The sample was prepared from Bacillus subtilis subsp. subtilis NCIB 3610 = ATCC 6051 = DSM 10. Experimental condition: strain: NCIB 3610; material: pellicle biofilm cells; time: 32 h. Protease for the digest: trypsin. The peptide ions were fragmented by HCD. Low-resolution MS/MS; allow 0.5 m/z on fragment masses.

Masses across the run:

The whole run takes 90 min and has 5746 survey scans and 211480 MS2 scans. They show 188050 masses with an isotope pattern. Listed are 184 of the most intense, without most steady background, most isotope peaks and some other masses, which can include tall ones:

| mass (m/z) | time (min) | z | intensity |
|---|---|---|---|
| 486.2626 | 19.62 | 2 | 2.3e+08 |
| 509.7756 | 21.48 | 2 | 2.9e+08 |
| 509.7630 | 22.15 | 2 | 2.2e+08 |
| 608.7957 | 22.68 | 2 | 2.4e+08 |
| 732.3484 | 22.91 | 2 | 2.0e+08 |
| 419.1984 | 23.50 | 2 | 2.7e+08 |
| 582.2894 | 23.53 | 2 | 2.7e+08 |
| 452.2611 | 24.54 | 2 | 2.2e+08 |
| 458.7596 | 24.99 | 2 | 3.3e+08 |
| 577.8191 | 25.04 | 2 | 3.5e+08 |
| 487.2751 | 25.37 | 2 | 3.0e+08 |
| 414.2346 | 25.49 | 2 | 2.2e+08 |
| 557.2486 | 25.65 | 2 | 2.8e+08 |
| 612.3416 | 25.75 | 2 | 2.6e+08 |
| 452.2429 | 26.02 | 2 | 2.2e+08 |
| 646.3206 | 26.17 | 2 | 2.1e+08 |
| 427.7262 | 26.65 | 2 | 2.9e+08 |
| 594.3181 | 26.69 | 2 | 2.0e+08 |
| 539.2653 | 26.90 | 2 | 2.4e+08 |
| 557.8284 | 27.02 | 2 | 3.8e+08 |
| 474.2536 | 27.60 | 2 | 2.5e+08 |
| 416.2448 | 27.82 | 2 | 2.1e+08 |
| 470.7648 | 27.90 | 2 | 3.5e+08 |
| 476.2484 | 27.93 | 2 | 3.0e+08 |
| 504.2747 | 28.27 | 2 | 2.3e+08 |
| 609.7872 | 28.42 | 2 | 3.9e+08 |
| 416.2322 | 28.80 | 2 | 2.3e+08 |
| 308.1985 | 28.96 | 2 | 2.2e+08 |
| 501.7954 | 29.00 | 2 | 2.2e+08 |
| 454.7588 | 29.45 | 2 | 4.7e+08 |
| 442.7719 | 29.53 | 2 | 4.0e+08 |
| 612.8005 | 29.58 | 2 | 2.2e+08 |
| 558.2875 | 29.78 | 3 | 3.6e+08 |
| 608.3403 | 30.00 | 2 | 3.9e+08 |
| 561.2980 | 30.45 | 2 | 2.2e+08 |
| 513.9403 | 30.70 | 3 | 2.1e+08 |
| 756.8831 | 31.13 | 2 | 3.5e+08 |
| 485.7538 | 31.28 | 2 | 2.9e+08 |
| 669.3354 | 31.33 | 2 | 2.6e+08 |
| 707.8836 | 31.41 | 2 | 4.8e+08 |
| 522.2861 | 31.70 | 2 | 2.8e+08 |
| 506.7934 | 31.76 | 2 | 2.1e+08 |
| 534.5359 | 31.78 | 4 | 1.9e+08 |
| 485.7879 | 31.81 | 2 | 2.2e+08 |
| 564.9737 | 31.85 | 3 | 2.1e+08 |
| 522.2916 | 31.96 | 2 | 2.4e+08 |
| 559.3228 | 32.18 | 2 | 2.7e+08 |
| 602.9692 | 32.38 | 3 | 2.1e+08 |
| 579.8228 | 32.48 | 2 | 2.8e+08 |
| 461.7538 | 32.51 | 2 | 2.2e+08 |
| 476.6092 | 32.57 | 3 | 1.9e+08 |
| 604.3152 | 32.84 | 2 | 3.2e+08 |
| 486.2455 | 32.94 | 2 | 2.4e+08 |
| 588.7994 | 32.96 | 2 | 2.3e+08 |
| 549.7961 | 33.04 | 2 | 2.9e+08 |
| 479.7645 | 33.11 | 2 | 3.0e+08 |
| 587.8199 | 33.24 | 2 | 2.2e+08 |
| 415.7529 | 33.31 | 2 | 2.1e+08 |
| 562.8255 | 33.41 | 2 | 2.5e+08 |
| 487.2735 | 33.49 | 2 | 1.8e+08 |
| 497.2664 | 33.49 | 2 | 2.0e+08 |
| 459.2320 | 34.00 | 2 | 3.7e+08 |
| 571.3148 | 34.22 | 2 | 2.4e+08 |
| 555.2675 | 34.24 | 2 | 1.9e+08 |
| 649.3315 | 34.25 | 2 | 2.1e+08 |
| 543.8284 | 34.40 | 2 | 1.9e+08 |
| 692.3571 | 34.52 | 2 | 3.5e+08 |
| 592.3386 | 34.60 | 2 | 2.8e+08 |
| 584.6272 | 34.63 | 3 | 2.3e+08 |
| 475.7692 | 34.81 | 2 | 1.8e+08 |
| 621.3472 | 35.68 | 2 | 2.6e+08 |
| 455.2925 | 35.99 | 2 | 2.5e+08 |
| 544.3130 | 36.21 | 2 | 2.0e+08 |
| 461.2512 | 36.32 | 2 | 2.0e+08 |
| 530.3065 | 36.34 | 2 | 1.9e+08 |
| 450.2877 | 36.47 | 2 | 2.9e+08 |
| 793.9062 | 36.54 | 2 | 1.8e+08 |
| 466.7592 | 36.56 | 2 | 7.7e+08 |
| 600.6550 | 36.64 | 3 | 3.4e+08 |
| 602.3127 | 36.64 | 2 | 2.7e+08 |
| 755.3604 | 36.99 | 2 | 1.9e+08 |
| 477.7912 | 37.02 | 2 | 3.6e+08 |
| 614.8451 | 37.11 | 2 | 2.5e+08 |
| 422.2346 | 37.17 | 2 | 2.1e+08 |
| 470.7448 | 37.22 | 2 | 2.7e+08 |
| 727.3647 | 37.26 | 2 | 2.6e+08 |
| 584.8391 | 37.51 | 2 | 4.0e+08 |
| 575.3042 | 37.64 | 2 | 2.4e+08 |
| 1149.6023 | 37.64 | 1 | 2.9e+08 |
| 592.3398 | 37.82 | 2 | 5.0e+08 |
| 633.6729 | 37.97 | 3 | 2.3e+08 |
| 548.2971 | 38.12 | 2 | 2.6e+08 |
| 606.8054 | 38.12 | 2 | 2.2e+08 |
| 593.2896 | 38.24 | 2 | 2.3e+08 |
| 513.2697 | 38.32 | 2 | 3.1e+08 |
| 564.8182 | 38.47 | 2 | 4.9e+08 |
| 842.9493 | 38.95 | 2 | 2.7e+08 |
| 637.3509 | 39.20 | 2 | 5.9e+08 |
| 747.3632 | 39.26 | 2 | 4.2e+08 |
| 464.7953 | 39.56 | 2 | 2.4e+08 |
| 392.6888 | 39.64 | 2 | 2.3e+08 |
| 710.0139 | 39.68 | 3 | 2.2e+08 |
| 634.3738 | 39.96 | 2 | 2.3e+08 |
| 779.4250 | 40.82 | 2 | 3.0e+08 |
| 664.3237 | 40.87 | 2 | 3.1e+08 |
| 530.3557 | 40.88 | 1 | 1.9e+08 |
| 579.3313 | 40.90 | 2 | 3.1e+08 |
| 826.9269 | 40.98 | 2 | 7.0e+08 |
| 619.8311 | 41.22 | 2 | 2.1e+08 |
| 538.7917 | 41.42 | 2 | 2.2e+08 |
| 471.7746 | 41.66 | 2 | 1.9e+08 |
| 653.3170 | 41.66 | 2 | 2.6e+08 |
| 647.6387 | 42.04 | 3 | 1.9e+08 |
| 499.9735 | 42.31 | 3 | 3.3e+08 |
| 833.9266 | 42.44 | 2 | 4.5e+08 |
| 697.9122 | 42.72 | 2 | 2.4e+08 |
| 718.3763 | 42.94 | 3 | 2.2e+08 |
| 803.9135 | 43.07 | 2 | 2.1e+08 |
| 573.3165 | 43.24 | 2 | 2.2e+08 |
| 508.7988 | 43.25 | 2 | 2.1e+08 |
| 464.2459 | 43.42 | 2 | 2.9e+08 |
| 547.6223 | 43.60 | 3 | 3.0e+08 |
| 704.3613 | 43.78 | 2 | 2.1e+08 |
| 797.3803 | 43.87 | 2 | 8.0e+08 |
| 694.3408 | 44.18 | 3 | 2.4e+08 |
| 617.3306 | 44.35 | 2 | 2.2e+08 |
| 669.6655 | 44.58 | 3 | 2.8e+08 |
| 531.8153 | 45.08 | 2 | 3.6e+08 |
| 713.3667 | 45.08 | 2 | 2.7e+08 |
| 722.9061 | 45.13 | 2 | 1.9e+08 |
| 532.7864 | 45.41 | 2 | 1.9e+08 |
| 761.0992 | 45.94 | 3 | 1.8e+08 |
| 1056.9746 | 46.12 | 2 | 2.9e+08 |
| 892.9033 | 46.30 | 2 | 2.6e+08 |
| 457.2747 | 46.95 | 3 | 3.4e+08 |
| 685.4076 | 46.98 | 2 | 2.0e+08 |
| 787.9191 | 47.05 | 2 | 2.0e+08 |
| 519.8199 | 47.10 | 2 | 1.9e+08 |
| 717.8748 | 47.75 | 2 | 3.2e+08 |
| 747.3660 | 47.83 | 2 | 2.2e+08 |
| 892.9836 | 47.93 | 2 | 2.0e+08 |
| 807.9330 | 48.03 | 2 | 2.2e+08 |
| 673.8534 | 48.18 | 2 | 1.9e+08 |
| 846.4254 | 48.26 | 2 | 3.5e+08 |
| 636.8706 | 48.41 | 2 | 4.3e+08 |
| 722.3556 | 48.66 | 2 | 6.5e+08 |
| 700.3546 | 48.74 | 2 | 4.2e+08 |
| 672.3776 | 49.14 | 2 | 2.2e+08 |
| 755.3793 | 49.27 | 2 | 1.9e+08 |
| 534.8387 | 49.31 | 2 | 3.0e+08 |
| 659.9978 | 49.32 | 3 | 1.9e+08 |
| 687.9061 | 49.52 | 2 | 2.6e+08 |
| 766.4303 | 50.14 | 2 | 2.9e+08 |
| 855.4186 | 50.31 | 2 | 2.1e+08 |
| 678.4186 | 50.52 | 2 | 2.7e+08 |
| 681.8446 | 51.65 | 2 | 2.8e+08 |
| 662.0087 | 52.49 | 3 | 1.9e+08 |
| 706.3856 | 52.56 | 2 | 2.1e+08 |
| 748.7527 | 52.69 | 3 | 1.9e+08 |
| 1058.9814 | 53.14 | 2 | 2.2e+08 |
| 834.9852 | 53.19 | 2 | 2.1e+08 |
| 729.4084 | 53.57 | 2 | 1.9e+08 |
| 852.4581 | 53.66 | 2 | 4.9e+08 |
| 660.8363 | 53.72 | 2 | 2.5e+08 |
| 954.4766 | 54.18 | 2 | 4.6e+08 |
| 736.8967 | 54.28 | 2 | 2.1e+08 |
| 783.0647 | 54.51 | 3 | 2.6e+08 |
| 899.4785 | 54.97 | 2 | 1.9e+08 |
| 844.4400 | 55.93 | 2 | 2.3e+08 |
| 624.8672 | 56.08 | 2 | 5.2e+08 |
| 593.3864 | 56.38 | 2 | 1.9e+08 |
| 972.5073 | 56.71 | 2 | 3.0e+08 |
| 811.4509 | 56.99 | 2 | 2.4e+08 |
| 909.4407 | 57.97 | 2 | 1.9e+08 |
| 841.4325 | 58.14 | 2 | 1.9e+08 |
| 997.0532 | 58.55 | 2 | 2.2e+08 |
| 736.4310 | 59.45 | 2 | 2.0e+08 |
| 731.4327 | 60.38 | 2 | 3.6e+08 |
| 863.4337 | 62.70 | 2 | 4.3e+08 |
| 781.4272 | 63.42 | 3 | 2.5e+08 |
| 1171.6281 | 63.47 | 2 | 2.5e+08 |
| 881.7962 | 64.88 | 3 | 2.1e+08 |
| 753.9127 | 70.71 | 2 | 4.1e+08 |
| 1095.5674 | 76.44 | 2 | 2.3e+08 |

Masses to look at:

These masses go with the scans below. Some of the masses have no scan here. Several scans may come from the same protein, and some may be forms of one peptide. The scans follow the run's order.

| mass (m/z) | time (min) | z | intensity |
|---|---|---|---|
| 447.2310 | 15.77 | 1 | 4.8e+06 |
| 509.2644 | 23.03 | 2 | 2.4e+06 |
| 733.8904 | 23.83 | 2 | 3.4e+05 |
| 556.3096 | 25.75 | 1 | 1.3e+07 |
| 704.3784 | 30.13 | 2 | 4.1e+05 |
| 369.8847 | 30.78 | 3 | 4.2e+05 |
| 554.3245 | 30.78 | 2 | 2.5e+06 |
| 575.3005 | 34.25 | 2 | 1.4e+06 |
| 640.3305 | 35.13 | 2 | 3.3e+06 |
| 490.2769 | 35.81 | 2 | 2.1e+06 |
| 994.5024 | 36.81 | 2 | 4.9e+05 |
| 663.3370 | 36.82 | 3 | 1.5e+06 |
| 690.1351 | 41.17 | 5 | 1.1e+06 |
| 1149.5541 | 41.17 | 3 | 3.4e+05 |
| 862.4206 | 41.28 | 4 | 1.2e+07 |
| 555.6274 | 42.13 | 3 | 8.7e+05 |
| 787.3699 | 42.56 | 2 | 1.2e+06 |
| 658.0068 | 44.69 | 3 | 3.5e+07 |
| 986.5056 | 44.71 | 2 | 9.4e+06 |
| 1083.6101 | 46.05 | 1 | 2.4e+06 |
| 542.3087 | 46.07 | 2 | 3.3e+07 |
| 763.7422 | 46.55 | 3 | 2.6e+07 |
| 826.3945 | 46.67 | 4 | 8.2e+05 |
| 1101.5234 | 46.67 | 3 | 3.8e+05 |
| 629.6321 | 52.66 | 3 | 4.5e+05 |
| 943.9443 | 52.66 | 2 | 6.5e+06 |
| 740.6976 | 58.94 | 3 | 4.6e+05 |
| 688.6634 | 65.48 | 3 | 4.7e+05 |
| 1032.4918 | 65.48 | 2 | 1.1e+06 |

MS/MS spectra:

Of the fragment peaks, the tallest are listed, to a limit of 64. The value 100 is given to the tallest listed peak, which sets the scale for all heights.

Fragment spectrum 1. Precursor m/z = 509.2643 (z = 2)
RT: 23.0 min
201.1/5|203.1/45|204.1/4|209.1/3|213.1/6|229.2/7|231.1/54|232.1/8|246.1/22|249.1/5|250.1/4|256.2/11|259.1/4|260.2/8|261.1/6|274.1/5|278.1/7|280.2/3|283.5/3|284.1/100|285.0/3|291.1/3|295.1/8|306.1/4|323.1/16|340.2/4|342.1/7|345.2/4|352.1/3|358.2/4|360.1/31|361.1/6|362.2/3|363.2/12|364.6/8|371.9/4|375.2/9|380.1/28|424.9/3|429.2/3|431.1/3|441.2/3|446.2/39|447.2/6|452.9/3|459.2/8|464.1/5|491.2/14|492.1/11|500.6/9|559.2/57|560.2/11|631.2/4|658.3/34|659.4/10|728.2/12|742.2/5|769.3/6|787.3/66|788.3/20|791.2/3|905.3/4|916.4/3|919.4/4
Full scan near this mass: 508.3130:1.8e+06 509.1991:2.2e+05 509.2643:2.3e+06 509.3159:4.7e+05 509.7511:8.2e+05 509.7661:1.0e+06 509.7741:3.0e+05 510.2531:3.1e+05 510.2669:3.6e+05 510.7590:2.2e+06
Marked peaks:
ion	m/z
y2+	246.1
y3+	375.2
y4+	446.2
y5+	559.2
y6+	658.3
y7+	787.3
y8+	916.4
b2+	231.1
b3+	360.1
b4+	459.2
y2-NH3+	229.2
y3-NH3+	358.2
y4-NH3+	429.2
y7-H2O+	769.3
b2-H2O+	213.1
b3-H2O+	342.1
b4-H2O+	441.2
a2+	203.1
a4+	431.1
b3+ iso1	361.1
y4+ iso1	447.2
y5+ iso1	560.2
y6+ iso1	659.4
y7+ iso1	788.3
Match: TEEVIAEAR
P(correct): 0.99

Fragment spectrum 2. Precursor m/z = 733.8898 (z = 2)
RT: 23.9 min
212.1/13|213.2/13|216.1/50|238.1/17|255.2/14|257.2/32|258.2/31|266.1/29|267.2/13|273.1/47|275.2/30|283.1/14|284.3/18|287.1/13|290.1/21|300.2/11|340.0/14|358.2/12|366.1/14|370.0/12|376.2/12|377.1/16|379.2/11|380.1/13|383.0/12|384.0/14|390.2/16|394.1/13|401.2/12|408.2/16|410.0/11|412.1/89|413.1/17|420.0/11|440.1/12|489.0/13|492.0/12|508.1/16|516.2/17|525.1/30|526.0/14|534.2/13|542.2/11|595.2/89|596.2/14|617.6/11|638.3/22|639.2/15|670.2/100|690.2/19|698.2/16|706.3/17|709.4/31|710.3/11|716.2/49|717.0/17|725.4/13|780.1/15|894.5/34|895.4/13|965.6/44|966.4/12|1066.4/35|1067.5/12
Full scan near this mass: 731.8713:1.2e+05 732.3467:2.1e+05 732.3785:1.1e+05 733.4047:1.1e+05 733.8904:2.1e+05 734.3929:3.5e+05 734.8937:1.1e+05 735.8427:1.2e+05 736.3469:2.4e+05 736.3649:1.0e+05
Marked peaks:
ion	m/z
y2+	275.2
y3+	412.1
y4+	525.1
y5+	638.3
y6+	709.4
y8+	894.5
y9+	965.6
y10+	1066.4
b2+	216.1
b3+	273.1
b4+	401.2
y2-H2O+	257.2
y3-H2O+	394.1
b4-H2O+	383.0
b4-NH3+	384.0
y3+ iso1	413.1
y4+ iso1	526.0
y6+ iso1	710.3
y8+ iso1	895.4
y9+ iso1	966.4
y10+ iso1	1067.5
Match: TNGQTANAALIHQK
P(correct): 0.99

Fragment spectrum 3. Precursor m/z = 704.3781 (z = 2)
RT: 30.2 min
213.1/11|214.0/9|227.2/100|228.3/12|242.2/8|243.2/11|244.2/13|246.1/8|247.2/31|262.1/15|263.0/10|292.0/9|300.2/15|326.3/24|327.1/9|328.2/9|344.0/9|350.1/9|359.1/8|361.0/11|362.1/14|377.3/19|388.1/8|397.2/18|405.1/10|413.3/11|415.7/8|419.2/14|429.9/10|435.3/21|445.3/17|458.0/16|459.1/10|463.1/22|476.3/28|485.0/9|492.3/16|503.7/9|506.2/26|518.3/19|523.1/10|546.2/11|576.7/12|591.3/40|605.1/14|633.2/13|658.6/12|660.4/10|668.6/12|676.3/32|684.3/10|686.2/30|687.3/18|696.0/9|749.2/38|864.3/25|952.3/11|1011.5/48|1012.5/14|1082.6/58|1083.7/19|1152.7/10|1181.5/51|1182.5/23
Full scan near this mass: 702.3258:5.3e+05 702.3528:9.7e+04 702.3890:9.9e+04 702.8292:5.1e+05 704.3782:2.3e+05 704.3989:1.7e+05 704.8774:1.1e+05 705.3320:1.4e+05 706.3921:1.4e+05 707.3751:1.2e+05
Marked peaks:
ion	m/z
y3+	362.1
y4+	476.3
y5+	605.1
y7+	749.2
y8+	864.3
y9+	1011.5
y10+	1082.6
y11+	1181.5
y11++	591.3
b2+	227.2
b3+	326.3
b4+	397.2
y9+ iso1	1012.5
y10+ iso1	1083.7
y11+ iso1	1182.5
Match: IIVAFDGSENSKK
P(correct): 0.99

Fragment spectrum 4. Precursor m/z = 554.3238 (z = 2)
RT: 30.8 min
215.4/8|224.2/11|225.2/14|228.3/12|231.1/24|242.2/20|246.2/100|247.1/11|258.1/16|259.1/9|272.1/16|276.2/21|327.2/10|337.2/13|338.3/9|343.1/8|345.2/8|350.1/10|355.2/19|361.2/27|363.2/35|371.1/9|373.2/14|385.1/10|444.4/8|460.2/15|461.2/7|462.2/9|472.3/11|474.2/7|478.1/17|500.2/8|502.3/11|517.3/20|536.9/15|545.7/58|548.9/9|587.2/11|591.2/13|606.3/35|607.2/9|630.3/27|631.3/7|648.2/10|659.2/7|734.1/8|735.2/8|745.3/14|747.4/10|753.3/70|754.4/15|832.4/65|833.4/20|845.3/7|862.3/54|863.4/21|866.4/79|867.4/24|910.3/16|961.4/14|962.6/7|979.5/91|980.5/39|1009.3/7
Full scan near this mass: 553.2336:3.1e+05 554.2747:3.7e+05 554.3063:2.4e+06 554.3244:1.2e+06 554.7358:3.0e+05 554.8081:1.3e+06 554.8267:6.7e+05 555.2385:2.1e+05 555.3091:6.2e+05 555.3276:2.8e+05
Marked peaks:
ion	m/z
y2+	276.2
y3+	363.2
y4+	462.2
y6+	606.3
y7+	753.3
y8+	866.4
y9+	979.5
b2+	242.2
b3+	355.2
b4+	502.3
b7+	745.3
b8+	832.4
b9+	961.4
y2-H2O+	258.1
y3-H2O+	345.2
b2-H2O+	224.2
b2-NH3+	225.2
b3-H2O+	337.2
a3+	327.2
a4+	474.2
p-H2O++	545.7
y6+ iso1	607.2
y7+ iso1	754.4
b8+ iso1	833.4
y8+ iso1	867.4
y9+ iso1	980.5
Match: KLIFGSVSEK
P(correct): 0.99

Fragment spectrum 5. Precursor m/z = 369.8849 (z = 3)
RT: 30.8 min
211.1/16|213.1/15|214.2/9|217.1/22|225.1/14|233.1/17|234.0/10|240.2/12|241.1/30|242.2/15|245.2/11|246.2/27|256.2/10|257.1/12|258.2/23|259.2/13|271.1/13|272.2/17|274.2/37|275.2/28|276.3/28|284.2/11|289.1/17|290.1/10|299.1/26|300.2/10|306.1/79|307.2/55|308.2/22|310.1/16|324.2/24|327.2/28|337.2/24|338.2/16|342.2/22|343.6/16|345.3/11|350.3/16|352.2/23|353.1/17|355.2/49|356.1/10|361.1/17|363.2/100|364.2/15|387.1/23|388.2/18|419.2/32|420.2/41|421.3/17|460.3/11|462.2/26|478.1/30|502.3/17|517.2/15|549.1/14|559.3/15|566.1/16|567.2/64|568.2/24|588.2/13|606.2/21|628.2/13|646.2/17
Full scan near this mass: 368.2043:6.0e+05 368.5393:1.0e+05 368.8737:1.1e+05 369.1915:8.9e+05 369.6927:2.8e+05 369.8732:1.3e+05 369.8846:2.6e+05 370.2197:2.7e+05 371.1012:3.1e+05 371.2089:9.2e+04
The same neutral mass as scan 4, at another charge and at about the same time. Recurring here: scan 4's b3+, b4+, y2+, y3+, y4+ and y6+.
Marked peaks:
ion	m/z
y2+	276.3
y3+	363.2
y4+	462.2
y6+	606.2
b3+	355.2
b4+	502.3
b5+	559.3
a3+	327.2
b3+ iso1	356.1
y3+ iso1	364.2
Match: KLIFGSVSEK
P(correct): 0.99

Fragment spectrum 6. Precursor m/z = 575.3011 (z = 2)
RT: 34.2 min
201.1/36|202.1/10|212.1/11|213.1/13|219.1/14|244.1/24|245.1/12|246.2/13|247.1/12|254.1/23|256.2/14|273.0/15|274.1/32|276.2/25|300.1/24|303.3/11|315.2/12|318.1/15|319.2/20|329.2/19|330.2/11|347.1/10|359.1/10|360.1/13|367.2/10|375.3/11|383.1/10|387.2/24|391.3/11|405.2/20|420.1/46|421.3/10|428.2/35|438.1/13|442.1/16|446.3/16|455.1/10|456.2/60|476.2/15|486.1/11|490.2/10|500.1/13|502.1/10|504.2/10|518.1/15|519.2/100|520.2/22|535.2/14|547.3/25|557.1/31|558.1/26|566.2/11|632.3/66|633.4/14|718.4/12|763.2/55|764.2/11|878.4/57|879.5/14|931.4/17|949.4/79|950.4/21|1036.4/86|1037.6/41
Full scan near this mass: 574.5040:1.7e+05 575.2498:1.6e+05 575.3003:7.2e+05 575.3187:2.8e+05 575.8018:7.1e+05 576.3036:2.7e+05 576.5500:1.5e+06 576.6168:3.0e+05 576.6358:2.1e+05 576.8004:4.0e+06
Marked peaks:
ion	m/z
y3+	319.2
y4+	420.1
y5+	519.2
y6+	632.3
y7+	763.2
y8+	878.4
y9+	949.4
y10+	1036.4
b2+	201.1
b4+	387.2
b5+	518.1
y9-H2O+	931.4
b3-H2O+	254.1
b5-H2O+	500.1
a3+	244.1
a4+	359.1
a5+	490.2
p-H2O++	566.2
y4+ iso1	421.3
y5+ iso1	520.2
y6+ iso1	633.4
y7+ iso1	764.2
y8+ iso1	879.5
y9+ iso1	950.4
y10+ iso1	1037.6
Match: ISADMIVTGSR
P(correct): 0.99

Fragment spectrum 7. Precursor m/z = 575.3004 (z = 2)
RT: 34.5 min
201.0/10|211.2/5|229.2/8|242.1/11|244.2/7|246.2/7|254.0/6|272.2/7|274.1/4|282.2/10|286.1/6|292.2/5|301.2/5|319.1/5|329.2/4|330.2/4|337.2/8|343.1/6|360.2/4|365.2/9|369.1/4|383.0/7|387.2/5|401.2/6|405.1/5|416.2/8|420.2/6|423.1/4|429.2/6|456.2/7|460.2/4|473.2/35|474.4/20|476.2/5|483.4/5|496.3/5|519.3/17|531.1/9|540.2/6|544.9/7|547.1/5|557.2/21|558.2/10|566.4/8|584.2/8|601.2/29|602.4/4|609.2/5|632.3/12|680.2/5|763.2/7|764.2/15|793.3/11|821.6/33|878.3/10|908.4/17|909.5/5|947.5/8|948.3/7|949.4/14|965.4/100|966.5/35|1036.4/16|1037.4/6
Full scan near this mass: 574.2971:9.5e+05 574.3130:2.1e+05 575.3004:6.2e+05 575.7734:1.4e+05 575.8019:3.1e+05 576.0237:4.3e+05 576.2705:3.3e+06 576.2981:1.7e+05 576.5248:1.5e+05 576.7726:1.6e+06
Same precursor as scan 6 and at about the same time. Recurring here: that scan's b4+, y3+, y4+, y5+, y6+, y8+, y9+ and y10+.
Marked peaks:
ion	m/z
y3+	319.1
y4+	420.2
y5+	519.3
y6+	632.3
y8+	878.3
y9+	949.4
y10+	1036.4
b2+	201.0
b3+	272.2
b4+	387.2
y3-H2O+	301.2
b3-H2O+	254.0
b4-H2O+	369.1
a10+	947.5
p-H2O++	566.4
y10+ iso1	1037.4
Match: ISADMIVTGSR
P(correct): 0.99

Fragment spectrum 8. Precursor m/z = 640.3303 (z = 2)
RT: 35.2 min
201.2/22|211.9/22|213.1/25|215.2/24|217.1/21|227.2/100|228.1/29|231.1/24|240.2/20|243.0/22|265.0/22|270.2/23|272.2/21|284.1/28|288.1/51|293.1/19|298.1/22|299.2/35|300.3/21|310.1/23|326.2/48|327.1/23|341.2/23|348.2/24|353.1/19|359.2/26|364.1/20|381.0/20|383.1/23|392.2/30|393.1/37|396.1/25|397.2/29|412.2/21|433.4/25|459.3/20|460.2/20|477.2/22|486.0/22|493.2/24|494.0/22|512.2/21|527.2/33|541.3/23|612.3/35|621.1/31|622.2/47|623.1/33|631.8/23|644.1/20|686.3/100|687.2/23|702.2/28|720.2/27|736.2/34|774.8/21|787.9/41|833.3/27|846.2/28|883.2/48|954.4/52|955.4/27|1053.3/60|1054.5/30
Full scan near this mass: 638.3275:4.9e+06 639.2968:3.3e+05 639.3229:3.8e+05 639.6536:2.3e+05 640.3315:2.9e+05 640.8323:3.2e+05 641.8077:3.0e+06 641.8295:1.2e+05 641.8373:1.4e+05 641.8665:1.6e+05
Relative to scan 3, this peptide measures about 128.10 Da lighter. Shared peaks include that scan's b2+, b3+ and b4+. Moved by the same mass: scan 3's y4+ to 348.2 (y3+ here), y5+ to 477.2 (y4+ here), y7+ to 621.1 (y6+ here), y8+ to 736.2 (y7+ here), y9+ to 883.2 (y8+ here).
Marked peaks:
ion	m/z
y3+	348.2
y4+	477.2
y6+	621.1
y7+	736.2
y8+	883.2
y9+	954.4
y10+	1053.3
y10++	527.2
b2+	227.2
b3+	326.2
b4+	397.2
y2-NH3+	217.1
y4-NH3+	460.2
a3+	298.1
y9+ iso1	955.4
y10+ iso1	1054.5
Match: IIVAFDGSENSK
P(correct): 0.99

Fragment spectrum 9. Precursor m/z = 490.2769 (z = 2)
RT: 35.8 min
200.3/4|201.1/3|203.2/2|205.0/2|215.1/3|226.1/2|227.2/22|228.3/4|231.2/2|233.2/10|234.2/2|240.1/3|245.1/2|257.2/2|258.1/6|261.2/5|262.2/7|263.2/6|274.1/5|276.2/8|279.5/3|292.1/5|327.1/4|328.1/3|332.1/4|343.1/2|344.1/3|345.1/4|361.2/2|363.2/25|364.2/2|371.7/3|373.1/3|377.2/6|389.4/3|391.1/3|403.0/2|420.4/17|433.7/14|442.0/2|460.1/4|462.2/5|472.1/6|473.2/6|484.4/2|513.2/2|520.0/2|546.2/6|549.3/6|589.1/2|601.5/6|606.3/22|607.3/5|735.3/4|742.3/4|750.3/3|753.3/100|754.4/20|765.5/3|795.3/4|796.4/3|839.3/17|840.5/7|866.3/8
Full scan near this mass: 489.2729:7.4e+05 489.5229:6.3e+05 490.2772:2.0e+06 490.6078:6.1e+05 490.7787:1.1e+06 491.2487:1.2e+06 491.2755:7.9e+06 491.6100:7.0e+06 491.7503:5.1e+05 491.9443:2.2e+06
Relative to scan 5, this peptide measures about 128.09 Da lighter. The peaks in common include that scan's y2+, y3+, y4+ and y6+. Shifted by that mass: scan 5's b3+ to 227.2 (b2+ here).
Marked peaks:
ion	m/z
y2+	276.2
y3+	363.2
y4+	462.2
y5+	549.3
y6+	606.3
y7+	753.3
y8+	866.3
y8++	433.7
b2+	227.2
y2-H2O+	258.1
y3-H2O+	345.1
y7-H2O+	735.3
y3+ iso1	364.2
y6+ iso1	607.3
y7+ iso1	754.4
Match: LIFGSVSEK
P(correct): 0.99

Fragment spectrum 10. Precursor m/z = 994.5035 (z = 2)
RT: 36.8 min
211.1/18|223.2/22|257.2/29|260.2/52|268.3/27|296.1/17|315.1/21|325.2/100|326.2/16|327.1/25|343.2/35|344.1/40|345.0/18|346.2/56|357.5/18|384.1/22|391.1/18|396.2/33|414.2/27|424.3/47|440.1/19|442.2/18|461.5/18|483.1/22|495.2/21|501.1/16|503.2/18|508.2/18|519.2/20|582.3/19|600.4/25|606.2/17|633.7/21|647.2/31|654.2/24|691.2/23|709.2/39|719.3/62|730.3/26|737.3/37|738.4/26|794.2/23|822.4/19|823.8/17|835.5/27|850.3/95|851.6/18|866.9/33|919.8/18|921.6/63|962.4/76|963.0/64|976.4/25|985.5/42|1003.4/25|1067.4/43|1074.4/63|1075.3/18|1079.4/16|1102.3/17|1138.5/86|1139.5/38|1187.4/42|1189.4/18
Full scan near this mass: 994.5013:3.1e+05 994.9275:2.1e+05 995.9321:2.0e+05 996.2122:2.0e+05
Marked peaks:
ion	m/z
y2+	260.2
y3+	391.1
y4+	519.2
y5+	647.2
y6+	794.2
y9+	1067.4
y10+	1138.5
y16++	866.9
b4+	343.2
b5+	442.2
b7+	600.4
b8+	737.3
b9+	850.3
b12+	1079.4
b4-H2O+	325.2
b5-H2O+	424.3
b6-H2O+	495.2
b7-H2O+	582.3
b8-H2O+	719.3
a4+	315.1
a5+	414.2
b10+ or b18++	921.6
p-H2O++	985.5
y10+ iso1	1139.5
Match: GVVSVASHIAGTDM(+15.99)QQMIK
P(correct): 0.99

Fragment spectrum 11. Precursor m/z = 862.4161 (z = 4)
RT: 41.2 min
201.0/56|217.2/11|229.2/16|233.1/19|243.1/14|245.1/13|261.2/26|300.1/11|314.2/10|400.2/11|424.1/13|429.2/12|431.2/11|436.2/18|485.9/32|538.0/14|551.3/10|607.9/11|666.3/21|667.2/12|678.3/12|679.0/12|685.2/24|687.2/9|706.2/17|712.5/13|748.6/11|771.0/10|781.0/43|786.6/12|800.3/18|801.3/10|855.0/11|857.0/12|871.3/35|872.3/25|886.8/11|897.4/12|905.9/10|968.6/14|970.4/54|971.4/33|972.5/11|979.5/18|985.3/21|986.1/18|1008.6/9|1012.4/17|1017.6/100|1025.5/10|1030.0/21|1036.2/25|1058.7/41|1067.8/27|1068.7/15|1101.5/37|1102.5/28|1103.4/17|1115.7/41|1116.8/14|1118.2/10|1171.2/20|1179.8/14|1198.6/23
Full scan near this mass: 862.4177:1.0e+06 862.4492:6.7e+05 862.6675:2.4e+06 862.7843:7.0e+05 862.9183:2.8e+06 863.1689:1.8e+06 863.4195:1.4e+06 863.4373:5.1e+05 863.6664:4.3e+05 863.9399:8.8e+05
Marked peaks:
ion	m/z
y3+	431.2
y14++	886.8
y15++	968.6
b7+	685.2
b8+	800.3
b9+	871.3
b9++	436.2
b10+	970.4
b10++	485.9
b11+	1101.5
b11++	551.3
b12++	607.9
b8+ iso1	801.3
b10+ iso1	971.4
b11+ iso1	1102.5
Match: KAEEAGVDAVMLVTPYYNKPSQEGM(+15.99)YQHFK
P(correct): 0.90

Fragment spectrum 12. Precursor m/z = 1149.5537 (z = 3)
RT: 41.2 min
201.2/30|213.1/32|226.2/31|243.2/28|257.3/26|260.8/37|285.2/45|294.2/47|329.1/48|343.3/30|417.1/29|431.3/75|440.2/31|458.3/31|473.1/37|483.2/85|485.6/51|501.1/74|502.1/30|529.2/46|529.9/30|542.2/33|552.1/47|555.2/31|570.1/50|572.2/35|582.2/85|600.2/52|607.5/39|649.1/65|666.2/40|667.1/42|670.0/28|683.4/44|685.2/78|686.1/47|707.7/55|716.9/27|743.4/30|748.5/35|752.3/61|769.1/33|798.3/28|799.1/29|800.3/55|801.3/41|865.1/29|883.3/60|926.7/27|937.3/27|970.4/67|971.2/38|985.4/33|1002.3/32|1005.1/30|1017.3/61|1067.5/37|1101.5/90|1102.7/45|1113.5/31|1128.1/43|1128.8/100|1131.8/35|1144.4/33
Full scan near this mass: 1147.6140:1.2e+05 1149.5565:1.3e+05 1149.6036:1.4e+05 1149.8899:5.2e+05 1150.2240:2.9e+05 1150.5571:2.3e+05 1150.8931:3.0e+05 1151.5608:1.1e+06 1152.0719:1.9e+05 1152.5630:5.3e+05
The same neutral mass as scan 11, at another charge and at about the same time. The peaks in common include scan 11's b7+, b8+, b10+ and b11+.
Marked peaks:
ion	m/z
y2+	294.2
y16++	1017.3
y17++	1067.5
y22+++	883.3
b3+	329.1
b5+	529.2
b7+	685.2
b7++	343.3
b8+	800.3
b10+	970.4
b11+	1101.5
b22+++	798.3
b11+ iso1	1102.7
Match: KAEEAGVDAVMLVTPYYNKPSQEGM(+15.99)YQHFK
P(correct): 0.90

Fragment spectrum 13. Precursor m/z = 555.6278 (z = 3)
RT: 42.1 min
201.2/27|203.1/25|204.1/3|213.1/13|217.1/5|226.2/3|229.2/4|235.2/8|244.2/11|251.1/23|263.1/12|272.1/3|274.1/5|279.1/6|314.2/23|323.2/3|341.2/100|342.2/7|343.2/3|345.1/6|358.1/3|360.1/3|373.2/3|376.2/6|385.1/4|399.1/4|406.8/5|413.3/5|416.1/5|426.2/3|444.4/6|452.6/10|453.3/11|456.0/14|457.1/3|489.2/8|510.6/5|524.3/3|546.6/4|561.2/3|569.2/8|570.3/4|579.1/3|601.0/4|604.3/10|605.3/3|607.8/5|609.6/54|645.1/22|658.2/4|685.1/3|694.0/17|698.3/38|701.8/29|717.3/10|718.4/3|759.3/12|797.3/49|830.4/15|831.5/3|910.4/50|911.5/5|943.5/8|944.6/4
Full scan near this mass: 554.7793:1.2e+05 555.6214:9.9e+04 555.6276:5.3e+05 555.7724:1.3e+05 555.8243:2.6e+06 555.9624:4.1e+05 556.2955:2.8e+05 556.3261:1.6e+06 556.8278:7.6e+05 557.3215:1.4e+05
Marked peaks:
ion	m/z
y3+	360.1
y4+	489.2
y5+	604.3
y6+	717.3
y7+	830.4
y8+	943.5
y11++	607.8
y13++	694.0
y14++	759.3
b2+	279.1
a2+	251.1
y5+ iso1	605.3
y6+ iso1	718.4
y7+ iso1	831.5
y8+ iso1	944.6
Match: FMATGDVILIDEGRK
P(correct): 0.90

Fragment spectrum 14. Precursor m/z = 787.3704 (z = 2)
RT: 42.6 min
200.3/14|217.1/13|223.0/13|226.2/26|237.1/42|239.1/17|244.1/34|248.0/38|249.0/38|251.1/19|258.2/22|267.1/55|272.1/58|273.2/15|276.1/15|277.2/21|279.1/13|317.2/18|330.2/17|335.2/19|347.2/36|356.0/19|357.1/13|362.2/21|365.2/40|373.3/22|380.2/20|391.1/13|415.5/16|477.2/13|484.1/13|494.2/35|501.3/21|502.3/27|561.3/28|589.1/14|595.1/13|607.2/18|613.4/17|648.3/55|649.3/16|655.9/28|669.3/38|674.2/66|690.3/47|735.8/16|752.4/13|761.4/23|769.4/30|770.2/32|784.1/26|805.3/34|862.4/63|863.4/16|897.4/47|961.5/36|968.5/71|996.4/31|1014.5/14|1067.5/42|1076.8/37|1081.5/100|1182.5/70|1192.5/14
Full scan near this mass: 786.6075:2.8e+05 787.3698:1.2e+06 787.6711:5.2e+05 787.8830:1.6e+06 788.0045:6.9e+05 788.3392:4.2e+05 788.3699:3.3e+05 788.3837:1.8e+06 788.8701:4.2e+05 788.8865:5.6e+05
Marked peaks:
ion	m/z
y2+	272.1
y3+	373.3
y4+	501.3
y5+	648.3
y6+	761.4
y7+	862.4
y8+	961.5
b2+	248.0
b3+	335.2
y4-NH3+	484.1
b5-H2O+	595.1
y5+ iso1	649.3
y7+ iso1	863.4
Match: SC(+57.02)SYDVTIFQTPR
P(correct): 0.99

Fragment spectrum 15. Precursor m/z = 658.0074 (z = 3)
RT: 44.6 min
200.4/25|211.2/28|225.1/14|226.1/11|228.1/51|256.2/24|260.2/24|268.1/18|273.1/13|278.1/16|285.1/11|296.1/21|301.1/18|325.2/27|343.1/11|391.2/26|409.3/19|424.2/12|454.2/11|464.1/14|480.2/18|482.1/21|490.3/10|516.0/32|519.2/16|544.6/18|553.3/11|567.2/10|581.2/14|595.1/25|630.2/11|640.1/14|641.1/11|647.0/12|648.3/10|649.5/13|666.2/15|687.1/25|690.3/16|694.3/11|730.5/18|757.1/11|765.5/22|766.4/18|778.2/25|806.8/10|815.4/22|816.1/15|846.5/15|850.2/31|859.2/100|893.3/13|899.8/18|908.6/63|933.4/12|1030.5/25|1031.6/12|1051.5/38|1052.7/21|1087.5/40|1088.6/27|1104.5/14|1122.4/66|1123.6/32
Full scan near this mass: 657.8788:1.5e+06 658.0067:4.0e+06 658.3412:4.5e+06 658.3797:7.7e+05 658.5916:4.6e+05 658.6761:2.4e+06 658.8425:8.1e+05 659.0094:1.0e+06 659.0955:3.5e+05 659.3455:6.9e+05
Relative to scan 10, the neutral mass is about 15.99 Da lighter. Recurring here: that scan's b4+, y2+, y3+ and y4+. Moved by the same mass, divided by the ion's charge: scan 10's y6+ to 778.2, y9+ to 1051.5, y10+ to 1122.4, y16++ to 859.2.
Marked peaks:
ion	m/z
y2+	260.2
y3+	391.2
y4+	519.2
y6+	778.2
y7+	893.3
y9+	1051.5
y10+	1122.4
y12++	687.1
y13++	730.5
y15++	815.4
y16++	859.2
y17++	908.6
b3+	256.2
b4+	343.1
b4-H2O+	325.2
b5-H2O+	424.2
a3+	228.1
y16-H2O++ or b9+	850.2
y10+ iso1	1123.6
Match: GVVSVASHIAGTDMQQMIK
P(correct): 0.99

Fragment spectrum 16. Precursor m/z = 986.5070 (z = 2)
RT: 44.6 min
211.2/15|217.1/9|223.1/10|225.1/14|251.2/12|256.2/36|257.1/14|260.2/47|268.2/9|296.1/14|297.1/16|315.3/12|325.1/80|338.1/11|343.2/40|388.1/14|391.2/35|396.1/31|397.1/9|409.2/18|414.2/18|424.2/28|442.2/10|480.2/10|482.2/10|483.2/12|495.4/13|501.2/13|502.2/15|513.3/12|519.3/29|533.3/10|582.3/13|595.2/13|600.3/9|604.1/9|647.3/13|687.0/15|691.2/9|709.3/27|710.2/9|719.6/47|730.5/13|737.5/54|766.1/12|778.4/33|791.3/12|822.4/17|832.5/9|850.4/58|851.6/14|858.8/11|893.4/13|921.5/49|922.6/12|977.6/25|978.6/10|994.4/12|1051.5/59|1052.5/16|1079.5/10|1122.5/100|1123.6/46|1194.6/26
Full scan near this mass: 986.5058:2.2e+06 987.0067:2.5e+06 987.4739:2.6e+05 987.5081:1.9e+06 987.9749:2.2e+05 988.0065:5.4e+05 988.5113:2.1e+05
Same neutral mass as scan 15, at another charge and at about the same time. The peaks in common include scan 15's y3+, y4+, y6+, y7+, y9+, y10+, y12++ and y13++.
Marked peaks:
ion	m/z
y2+	260.2
y3+	391.2
y4+	519.3
y5+	647.3
y6+	778.4
y7+	893.4
y8+	994.4
y9+	1051.5
y10+	1122.5
y12++	687.0
y13++	730.5
y14++	766.1
b3+	256.2
b4+	343.2
b5+	442.2
b6+	513.3
b7+	600.3
b8+	737.5
b9+	850.4
b10+	921.5
b12+	1079.5
b13+	1194.6
y4-H2O+	501.2
b4-H2O+	325.1
b5-H2O+	424.2
b7-H2O+	582.3
b9-H2O+	832.5
a5+	414.2
a8+	709.3
p-H2O++	977.6
b10+ iso1	922.6
y9+ iso1	1052.5
y10+ iso1	1123.6
Match: GVVSVASHIAGTDMQQMIK
P(correct): 0.99

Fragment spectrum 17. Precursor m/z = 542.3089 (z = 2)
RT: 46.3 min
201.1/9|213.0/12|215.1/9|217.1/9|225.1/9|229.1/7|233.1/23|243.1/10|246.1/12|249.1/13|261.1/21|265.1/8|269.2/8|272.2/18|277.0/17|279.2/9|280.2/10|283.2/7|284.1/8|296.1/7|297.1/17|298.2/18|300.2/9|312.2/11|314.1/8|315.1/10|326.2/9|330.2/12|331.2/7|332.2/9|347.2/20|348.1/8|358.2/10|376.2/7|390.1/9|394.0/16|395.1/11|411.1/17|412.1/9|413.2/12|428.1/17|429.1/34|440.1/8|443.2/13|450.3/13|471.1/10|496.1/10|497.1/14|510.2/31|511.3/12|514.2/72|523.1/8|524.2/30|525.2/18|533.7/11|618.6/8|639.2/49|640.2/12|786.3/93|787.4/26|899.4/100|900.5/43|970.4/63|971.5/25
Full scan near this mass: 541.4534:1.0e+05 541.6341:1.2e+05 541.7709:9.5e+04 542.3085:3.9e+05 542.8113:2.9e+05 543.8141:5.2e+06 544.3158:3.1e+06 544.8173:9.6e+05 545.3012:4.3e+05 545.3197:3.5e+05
Marked peaks:
ion	m/z
y2+	246.1
y3+	347.2
y4+	510.2
y5+	639.2
y6+	786.3
y7+	899.4
y7++	450.3
y8+	970.4
b3+	298.2
y2-NH3+	229.1
y3-NH3+	330.2
b3-H2O+	280.2
y4+ iso1	511.3
y5+ iso1	640.2
y6+ iso1	787.4
y7+ iso1	900.5
y8+ iso1	971.5
Match: IALFEYTVK
P(correct): 0.99

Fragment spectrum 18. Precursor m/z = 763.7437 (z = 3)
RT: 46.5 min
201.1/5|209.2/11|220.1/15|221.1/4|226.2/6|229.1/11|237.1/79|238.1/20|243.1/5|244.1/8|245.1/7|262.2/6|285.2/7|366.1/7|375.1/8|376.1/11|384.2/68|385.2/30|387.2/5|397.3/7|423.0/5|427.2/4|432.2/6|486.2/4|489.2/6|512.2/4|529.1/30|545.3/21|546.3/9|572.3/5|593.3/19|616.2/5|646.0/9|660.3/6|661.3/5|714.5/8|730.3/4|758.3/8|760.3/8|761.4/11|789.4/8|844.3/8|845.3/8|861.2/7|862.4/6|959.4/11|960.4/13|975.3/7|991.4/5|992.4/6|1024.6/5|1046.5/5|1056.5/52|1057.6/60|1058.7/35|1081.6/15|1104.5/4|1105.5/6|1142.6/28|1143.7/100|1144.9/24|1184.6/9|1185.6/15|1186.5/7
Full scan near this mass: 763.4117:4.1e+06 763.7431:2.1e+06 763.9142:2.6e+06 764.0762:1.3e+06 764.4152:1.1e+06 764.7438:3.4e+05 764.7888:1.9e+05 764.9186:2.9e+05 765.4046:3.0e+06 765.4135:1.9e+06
Marked peaks:
ion	m/z
y2+	262.2
y4+	432.2
y5+	545.3
y6+	660.3
y7+	789.4
y9+	959.4
y10+	1056.5
y10++	529.1
y11+	1184.6
y11++	593.3
b2+	243.1
b5+	616.2
b6+	730.3
b7+	844.3
b8+	991.4
b9+	1104.5
b19++	1057.6
y2-H2O+	244.1
b2-NH3+	226.2
b4-NH3+	486.2
y5+ iso1	546.3
Match: KNEMINNFIKPGLEDLAVSR selected as M+1
P(correct): 0.90

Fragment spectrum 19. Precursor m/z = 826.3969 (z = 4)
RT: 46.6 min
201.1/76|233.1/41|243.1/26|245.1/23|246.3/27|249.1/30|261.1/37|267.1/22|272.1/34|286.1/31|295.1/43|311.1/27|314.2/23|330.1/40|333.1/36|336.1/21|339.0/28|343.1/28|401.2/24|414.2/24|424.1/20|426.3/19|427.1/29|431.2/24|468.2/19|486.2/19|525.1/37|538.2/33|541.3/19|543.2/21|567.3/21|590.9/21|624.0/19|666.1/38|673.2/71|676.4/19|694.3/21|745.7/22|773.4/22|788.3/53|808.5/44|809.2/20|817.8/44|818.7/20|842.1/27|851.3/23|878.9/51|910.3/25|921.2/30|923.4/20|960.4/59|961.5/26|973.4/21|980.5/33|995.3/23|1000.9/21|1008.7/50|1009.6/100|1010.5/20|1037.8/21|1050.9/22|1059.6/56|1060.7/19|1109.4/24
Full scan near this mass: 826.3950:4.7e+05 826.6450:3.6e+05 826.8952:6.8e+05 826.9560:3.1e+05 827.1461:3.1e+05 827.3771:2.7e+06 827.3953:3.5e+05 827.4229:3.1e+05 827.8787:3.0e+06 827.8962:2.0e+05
Marked peaks:
ion	m/z
y3+	431.2
y11++	676.4
y14++	878.9
y15++	960.4
y16++	1008.7
y16+++	673.2
y17++	1059.6
y18++	1109.4
b2+	201.1
b3+	330.1
b4+	401.2
b10+	973.4
y3-NH3+	414.2
y4-H2O+	541.3
y7+ or y23-H2O+++	910.3
Match: AEEAGVDAVMLVTPYYNKPSQEGMYQHFK
P(correct): 0.99

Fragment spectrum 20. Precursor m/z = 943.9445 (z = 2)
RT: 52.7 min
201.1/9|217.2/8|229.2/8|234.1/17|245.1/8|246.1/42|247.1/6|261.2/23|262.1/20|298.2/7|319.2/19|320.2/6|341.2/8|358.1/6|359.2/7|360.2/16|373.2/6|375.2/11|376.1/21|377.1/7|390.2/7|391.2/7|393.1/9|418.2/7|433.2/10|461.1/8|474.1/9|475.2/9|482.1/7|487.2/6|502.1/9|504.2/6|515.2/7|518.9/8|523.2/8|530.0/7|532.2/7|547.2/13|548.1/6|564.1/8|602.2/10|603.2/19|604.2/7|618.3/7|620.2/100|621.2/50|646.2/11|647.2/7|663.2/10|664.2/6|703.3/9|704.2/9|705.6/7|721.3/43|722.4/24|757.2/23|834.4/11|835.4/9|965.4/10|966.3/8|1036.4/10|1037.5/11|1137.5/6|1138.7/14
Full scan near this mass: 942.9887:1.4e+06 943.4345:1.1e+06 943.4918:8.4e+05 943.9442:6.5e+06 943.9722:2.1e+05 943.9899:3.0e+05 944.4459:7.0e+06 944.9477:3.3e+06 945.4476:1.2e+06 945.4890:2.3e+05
Marked peaks:
ion	m/z
y2+	261.2
y4+	523.2
y5+	620.2
y6+	721.3
y7+	834.4
y8+	965.4
y9+	1036.4
y9++	518.9
y10+	1137.5
b2+	246.1
b3+	393.1
b5+	564.1
b6+	663.2
y3-H2O+	358.1
y3-NH3+	359.2
y5-H2O+	602.2
y5-NH3+	603.2
y6-H2O+	703.3
y8-H2O++	474.1
b3-H2O+	375.2
b4-NH3+	433.2
b5-NH3+	547.2
b6-NH3+	646.2
y3+ or b3-NH3+	376.1
b5-NH3+ iso1	548.1
y5-NH3+ iso1	604.2
y5+ iso1	621.2
y6+ iso1	722.4
Match: MNFGNVSTAMITPFDNK
P(correct): 0.99

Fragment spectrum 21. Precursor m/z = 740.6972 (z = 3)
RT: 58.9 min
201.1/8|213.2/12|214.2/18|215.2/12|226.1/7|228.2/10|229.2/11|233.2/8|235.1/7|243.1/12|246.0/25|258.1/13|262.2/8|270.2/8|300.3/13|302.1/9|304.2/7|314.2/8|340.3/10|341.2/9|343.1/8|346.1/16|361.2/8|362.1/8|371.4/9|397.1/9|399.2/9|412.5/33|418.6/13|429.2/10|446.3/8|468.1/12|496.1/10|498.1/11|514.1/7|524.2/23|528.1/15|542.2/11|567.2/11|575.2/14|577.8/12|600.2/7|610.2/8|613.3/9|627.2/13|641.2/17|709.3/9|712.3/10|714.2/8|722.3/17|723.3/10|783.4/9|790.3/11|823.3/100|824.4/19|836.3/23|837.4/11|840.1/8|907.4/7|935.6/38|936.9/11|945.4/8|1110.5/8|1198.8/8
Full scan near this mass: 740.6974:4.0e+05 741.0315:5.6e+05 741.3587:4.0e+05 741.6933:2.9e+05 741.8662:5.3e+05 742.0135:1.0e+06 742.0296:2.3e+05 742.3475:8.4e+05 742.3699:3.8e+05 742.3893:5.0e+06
Marked peaks:
ion	m/z
y2+	246.0
y3+	361.2
y4+	524.2
y7+	823.3
y7++	412.5
b5+	575.2
b6+	722.3
b7+	836.3
b7++	418.6
b8+	935.6
b8++	468.1
b9++	542.2
y3-H2O+	343.1
y6-NH3+	709.3
a8+	907.4
b2+ or y2-H2O+	228.2
b6+ iso1	723.3
y7+ iso1	824.4
b7+ iso1	837.4
Match: RAFSLFNVFDTVPSDYDAR
P(correct): 0.99

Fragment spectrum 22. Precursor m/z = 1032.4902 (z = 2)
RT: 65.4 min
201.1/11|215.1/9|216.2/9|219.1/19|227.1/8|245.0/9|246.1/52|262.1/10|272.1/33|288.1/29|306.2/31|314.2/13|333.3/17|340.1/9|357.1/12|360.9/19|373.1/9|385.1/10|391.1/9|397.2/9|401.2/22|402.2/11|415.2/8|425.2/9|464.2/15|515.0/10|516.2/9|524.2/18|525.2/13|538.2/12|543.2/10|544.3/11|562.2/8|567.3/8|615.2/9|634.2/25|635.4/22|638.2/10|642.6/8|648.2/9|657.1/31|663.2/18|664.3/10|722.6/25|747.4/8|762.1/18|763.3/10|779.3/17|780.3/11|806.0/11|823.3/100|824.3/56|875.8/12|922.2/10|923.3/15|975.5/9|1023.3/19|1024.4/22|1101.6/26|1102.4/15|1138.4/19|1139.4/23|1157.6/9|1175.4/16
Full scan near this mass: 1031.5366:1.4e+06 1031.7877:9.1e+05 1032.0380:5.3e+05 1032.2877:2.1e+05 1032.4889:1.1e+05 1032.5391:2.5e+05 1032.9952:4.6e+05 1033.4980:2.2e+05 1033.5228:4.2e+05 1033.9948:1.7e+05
Compared with scan 21, this peptide measures about 156.10 Da lighter. Recurring here: scan 21's y2+, y4+ and y7+. Moved by the same mass: scan 21's b8+ to 779.3 (b7+ here).
Marked peaks:
ion	m/z
y2+	246.1
y4+	524.2
y7+	823.3
y10+	1138.4
b2+	219.1
b3+	306.2
b7+	779.3
b2-H2O+	201.1
b3-H2O+	288.1
b4-H2O+	401.2
b6-NH3+	663.2
b9-NH3+	1024.4
a4+	391.1
a5+	538.2
b6-NH3+ iso1	664.3
b7+ iso1	780.3
y7+ iso1	824.3
Match: AFSLFNVFDTVPSDYDAR
P(correct): 0.99

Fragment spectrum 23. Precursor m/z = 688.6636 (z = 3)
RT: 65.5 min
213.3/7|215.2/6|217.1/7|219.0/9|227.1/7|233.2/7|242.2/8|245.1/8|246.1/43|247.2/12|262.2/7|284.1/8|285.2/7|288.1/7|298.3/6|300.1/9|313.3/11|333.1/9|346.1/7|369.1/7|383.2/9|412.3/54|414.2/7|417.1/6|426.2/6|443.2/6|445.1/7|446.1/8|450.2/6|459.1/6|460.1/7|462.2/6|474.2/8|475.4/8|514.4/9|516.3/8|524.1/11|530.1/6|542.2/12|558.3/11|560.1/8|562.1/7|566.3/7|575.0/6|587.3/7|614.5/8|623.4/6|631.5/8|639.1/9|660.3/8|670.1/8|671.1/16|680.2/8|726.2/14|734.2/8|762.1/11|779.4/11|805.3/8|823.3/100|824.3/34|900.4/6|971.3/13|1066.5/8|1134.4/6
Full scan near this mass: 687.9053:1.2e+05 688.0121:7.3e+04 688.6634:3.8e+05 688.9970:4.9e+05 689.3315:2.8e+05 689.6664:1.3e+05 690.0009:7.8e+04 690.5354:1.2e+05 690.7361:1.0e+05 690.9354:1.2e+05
The same neutral mass as scan 22, at another charge and at about the same time. Shared peaks include scan 22's b2+, b7+, y2+, y4+ and y7+.
Marked peaks:
ion	m/z
y2+	246.1
y4+	524.1
y5+	639.1
y6+	726.2
y7+	823.3
y7++	412.3
b2+	219.0
b5+	566.3
b6+	680.2
b7+	779.4
y7-H2O+	805.3
b3-H2O+	288.1
b14-H2O++	762.1
y7+ iso1	824.3
Match: AFSLFNVFDTVPSDYDAR
P(correct): 0.99

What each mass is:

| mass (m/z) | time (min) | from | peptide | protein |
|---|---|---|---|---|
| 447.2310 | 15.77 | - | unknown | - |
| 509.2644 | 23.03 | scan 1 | TEEVIAEAR | nhaX |
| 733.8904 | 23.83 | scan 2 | TNGQTANAALIHQK | dapA |
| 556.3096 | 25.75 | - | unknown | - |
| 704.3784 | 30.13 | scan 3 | IIVAFDGSENSKK | nhaX |
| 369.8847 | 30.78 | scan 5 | KLIFGSVSEK | nhaX |
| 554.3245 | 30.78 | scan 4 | KLIFGSVSEK | nhaX |
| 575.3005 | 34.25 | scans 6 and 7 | ISADMIVTGSR | nhaX |
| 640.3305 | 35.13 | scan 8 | IIVAFDGSENSK | nhaX |
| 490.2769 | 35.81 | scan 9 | LIFGSVSEK | nhaX |
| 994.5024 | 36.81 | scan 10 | GVVSVASHIAGTDM(+15.99)QQMIK | dapA |
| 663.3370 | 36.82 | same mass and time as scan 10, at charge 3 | GVVSVASHIAGTDM(+15.99)QQMIK | dapA |
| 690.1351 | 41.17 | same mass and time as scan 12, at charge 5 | KAEEAGVDAVMLVTPYYNKPSQEGM(+15.99)YQHFK | dapA |
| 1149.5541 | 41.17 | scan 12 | KAEEAGVDAVMLVTPYYNKPSQEGM(+15.99)YQHFK | dapA |
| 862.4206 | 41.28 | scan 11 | KAEEAGVDAVMLVTPYYNKPSQEGM(+15.99)YQHFK | dapA |
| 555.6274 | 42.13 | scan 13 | FMATGDVILIDEGRK | yodL |
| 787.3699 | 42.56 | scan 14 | SC(+57.02)SYDVTIFQTPR | yodL |
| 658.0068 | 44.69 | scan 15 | GVVSVASHIAGTDMQQMIK | dapA |
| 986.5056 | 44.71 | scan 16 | GVVSVASHIAGTDMQQMIK | dapA |
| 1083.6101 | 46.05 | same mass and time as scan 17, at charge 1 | IALFEYTVK | dapA |
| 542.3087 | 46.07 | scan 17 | IALFEYTVK | dapA |
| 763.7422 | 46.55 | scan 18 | KNEMINNFIKPGLEDLAVSR selected as M+1 | metG |
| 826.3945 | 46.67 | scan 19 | AEEAGVDAVMLVTPYYNKPSQEGMYQHFK | dapA |
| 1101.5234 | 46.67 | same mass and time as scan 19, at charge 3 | AEEAGVDAVMLVTPYYNKPSQEGMYQHFK | dapA |
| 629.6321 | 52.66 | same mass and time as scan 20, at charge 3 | MNFGNVSTAMITPFDNK | dapA |
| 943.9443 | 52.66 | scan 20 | MNFGNVSTAMITPFDNK | dapA |
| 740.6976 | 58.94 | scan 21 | RAFSLFNVFDTVPSDYDAR | yodL |
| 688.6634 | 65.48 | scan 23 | AFSLFNVFDTVPSDYDAR | yodL |
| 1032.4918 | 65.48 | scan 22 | AFSLFNVFDTVPSDYDAR | yodL |

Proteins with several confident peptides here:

- Scans 1, 3, 4, 5, 6, 7, 8 and 9: 6 peptides of Stress response protein NhaX (nhaX, O07552). These scans cover residues 7-19, 89-97, 127-137 and 144-153 of its 166 residues.
- Scans 2, 10, 11, 12, 15, 16, 17, 19 and 20: 6 peptides of 4-hydroxy-tetrahydrodipicolinate synthase (dapA, Q04796). These scans cover residues 1-17, 58-66, 92-121, 203-221 and 224-237 of its 290 residues.
- Scans 13, 14, 21, 22 and 23: 4 peptides of Uncharacterized protein YodL (yodL, O30472). These scans cover residues 10-22 and 48-81 of its 104 residues.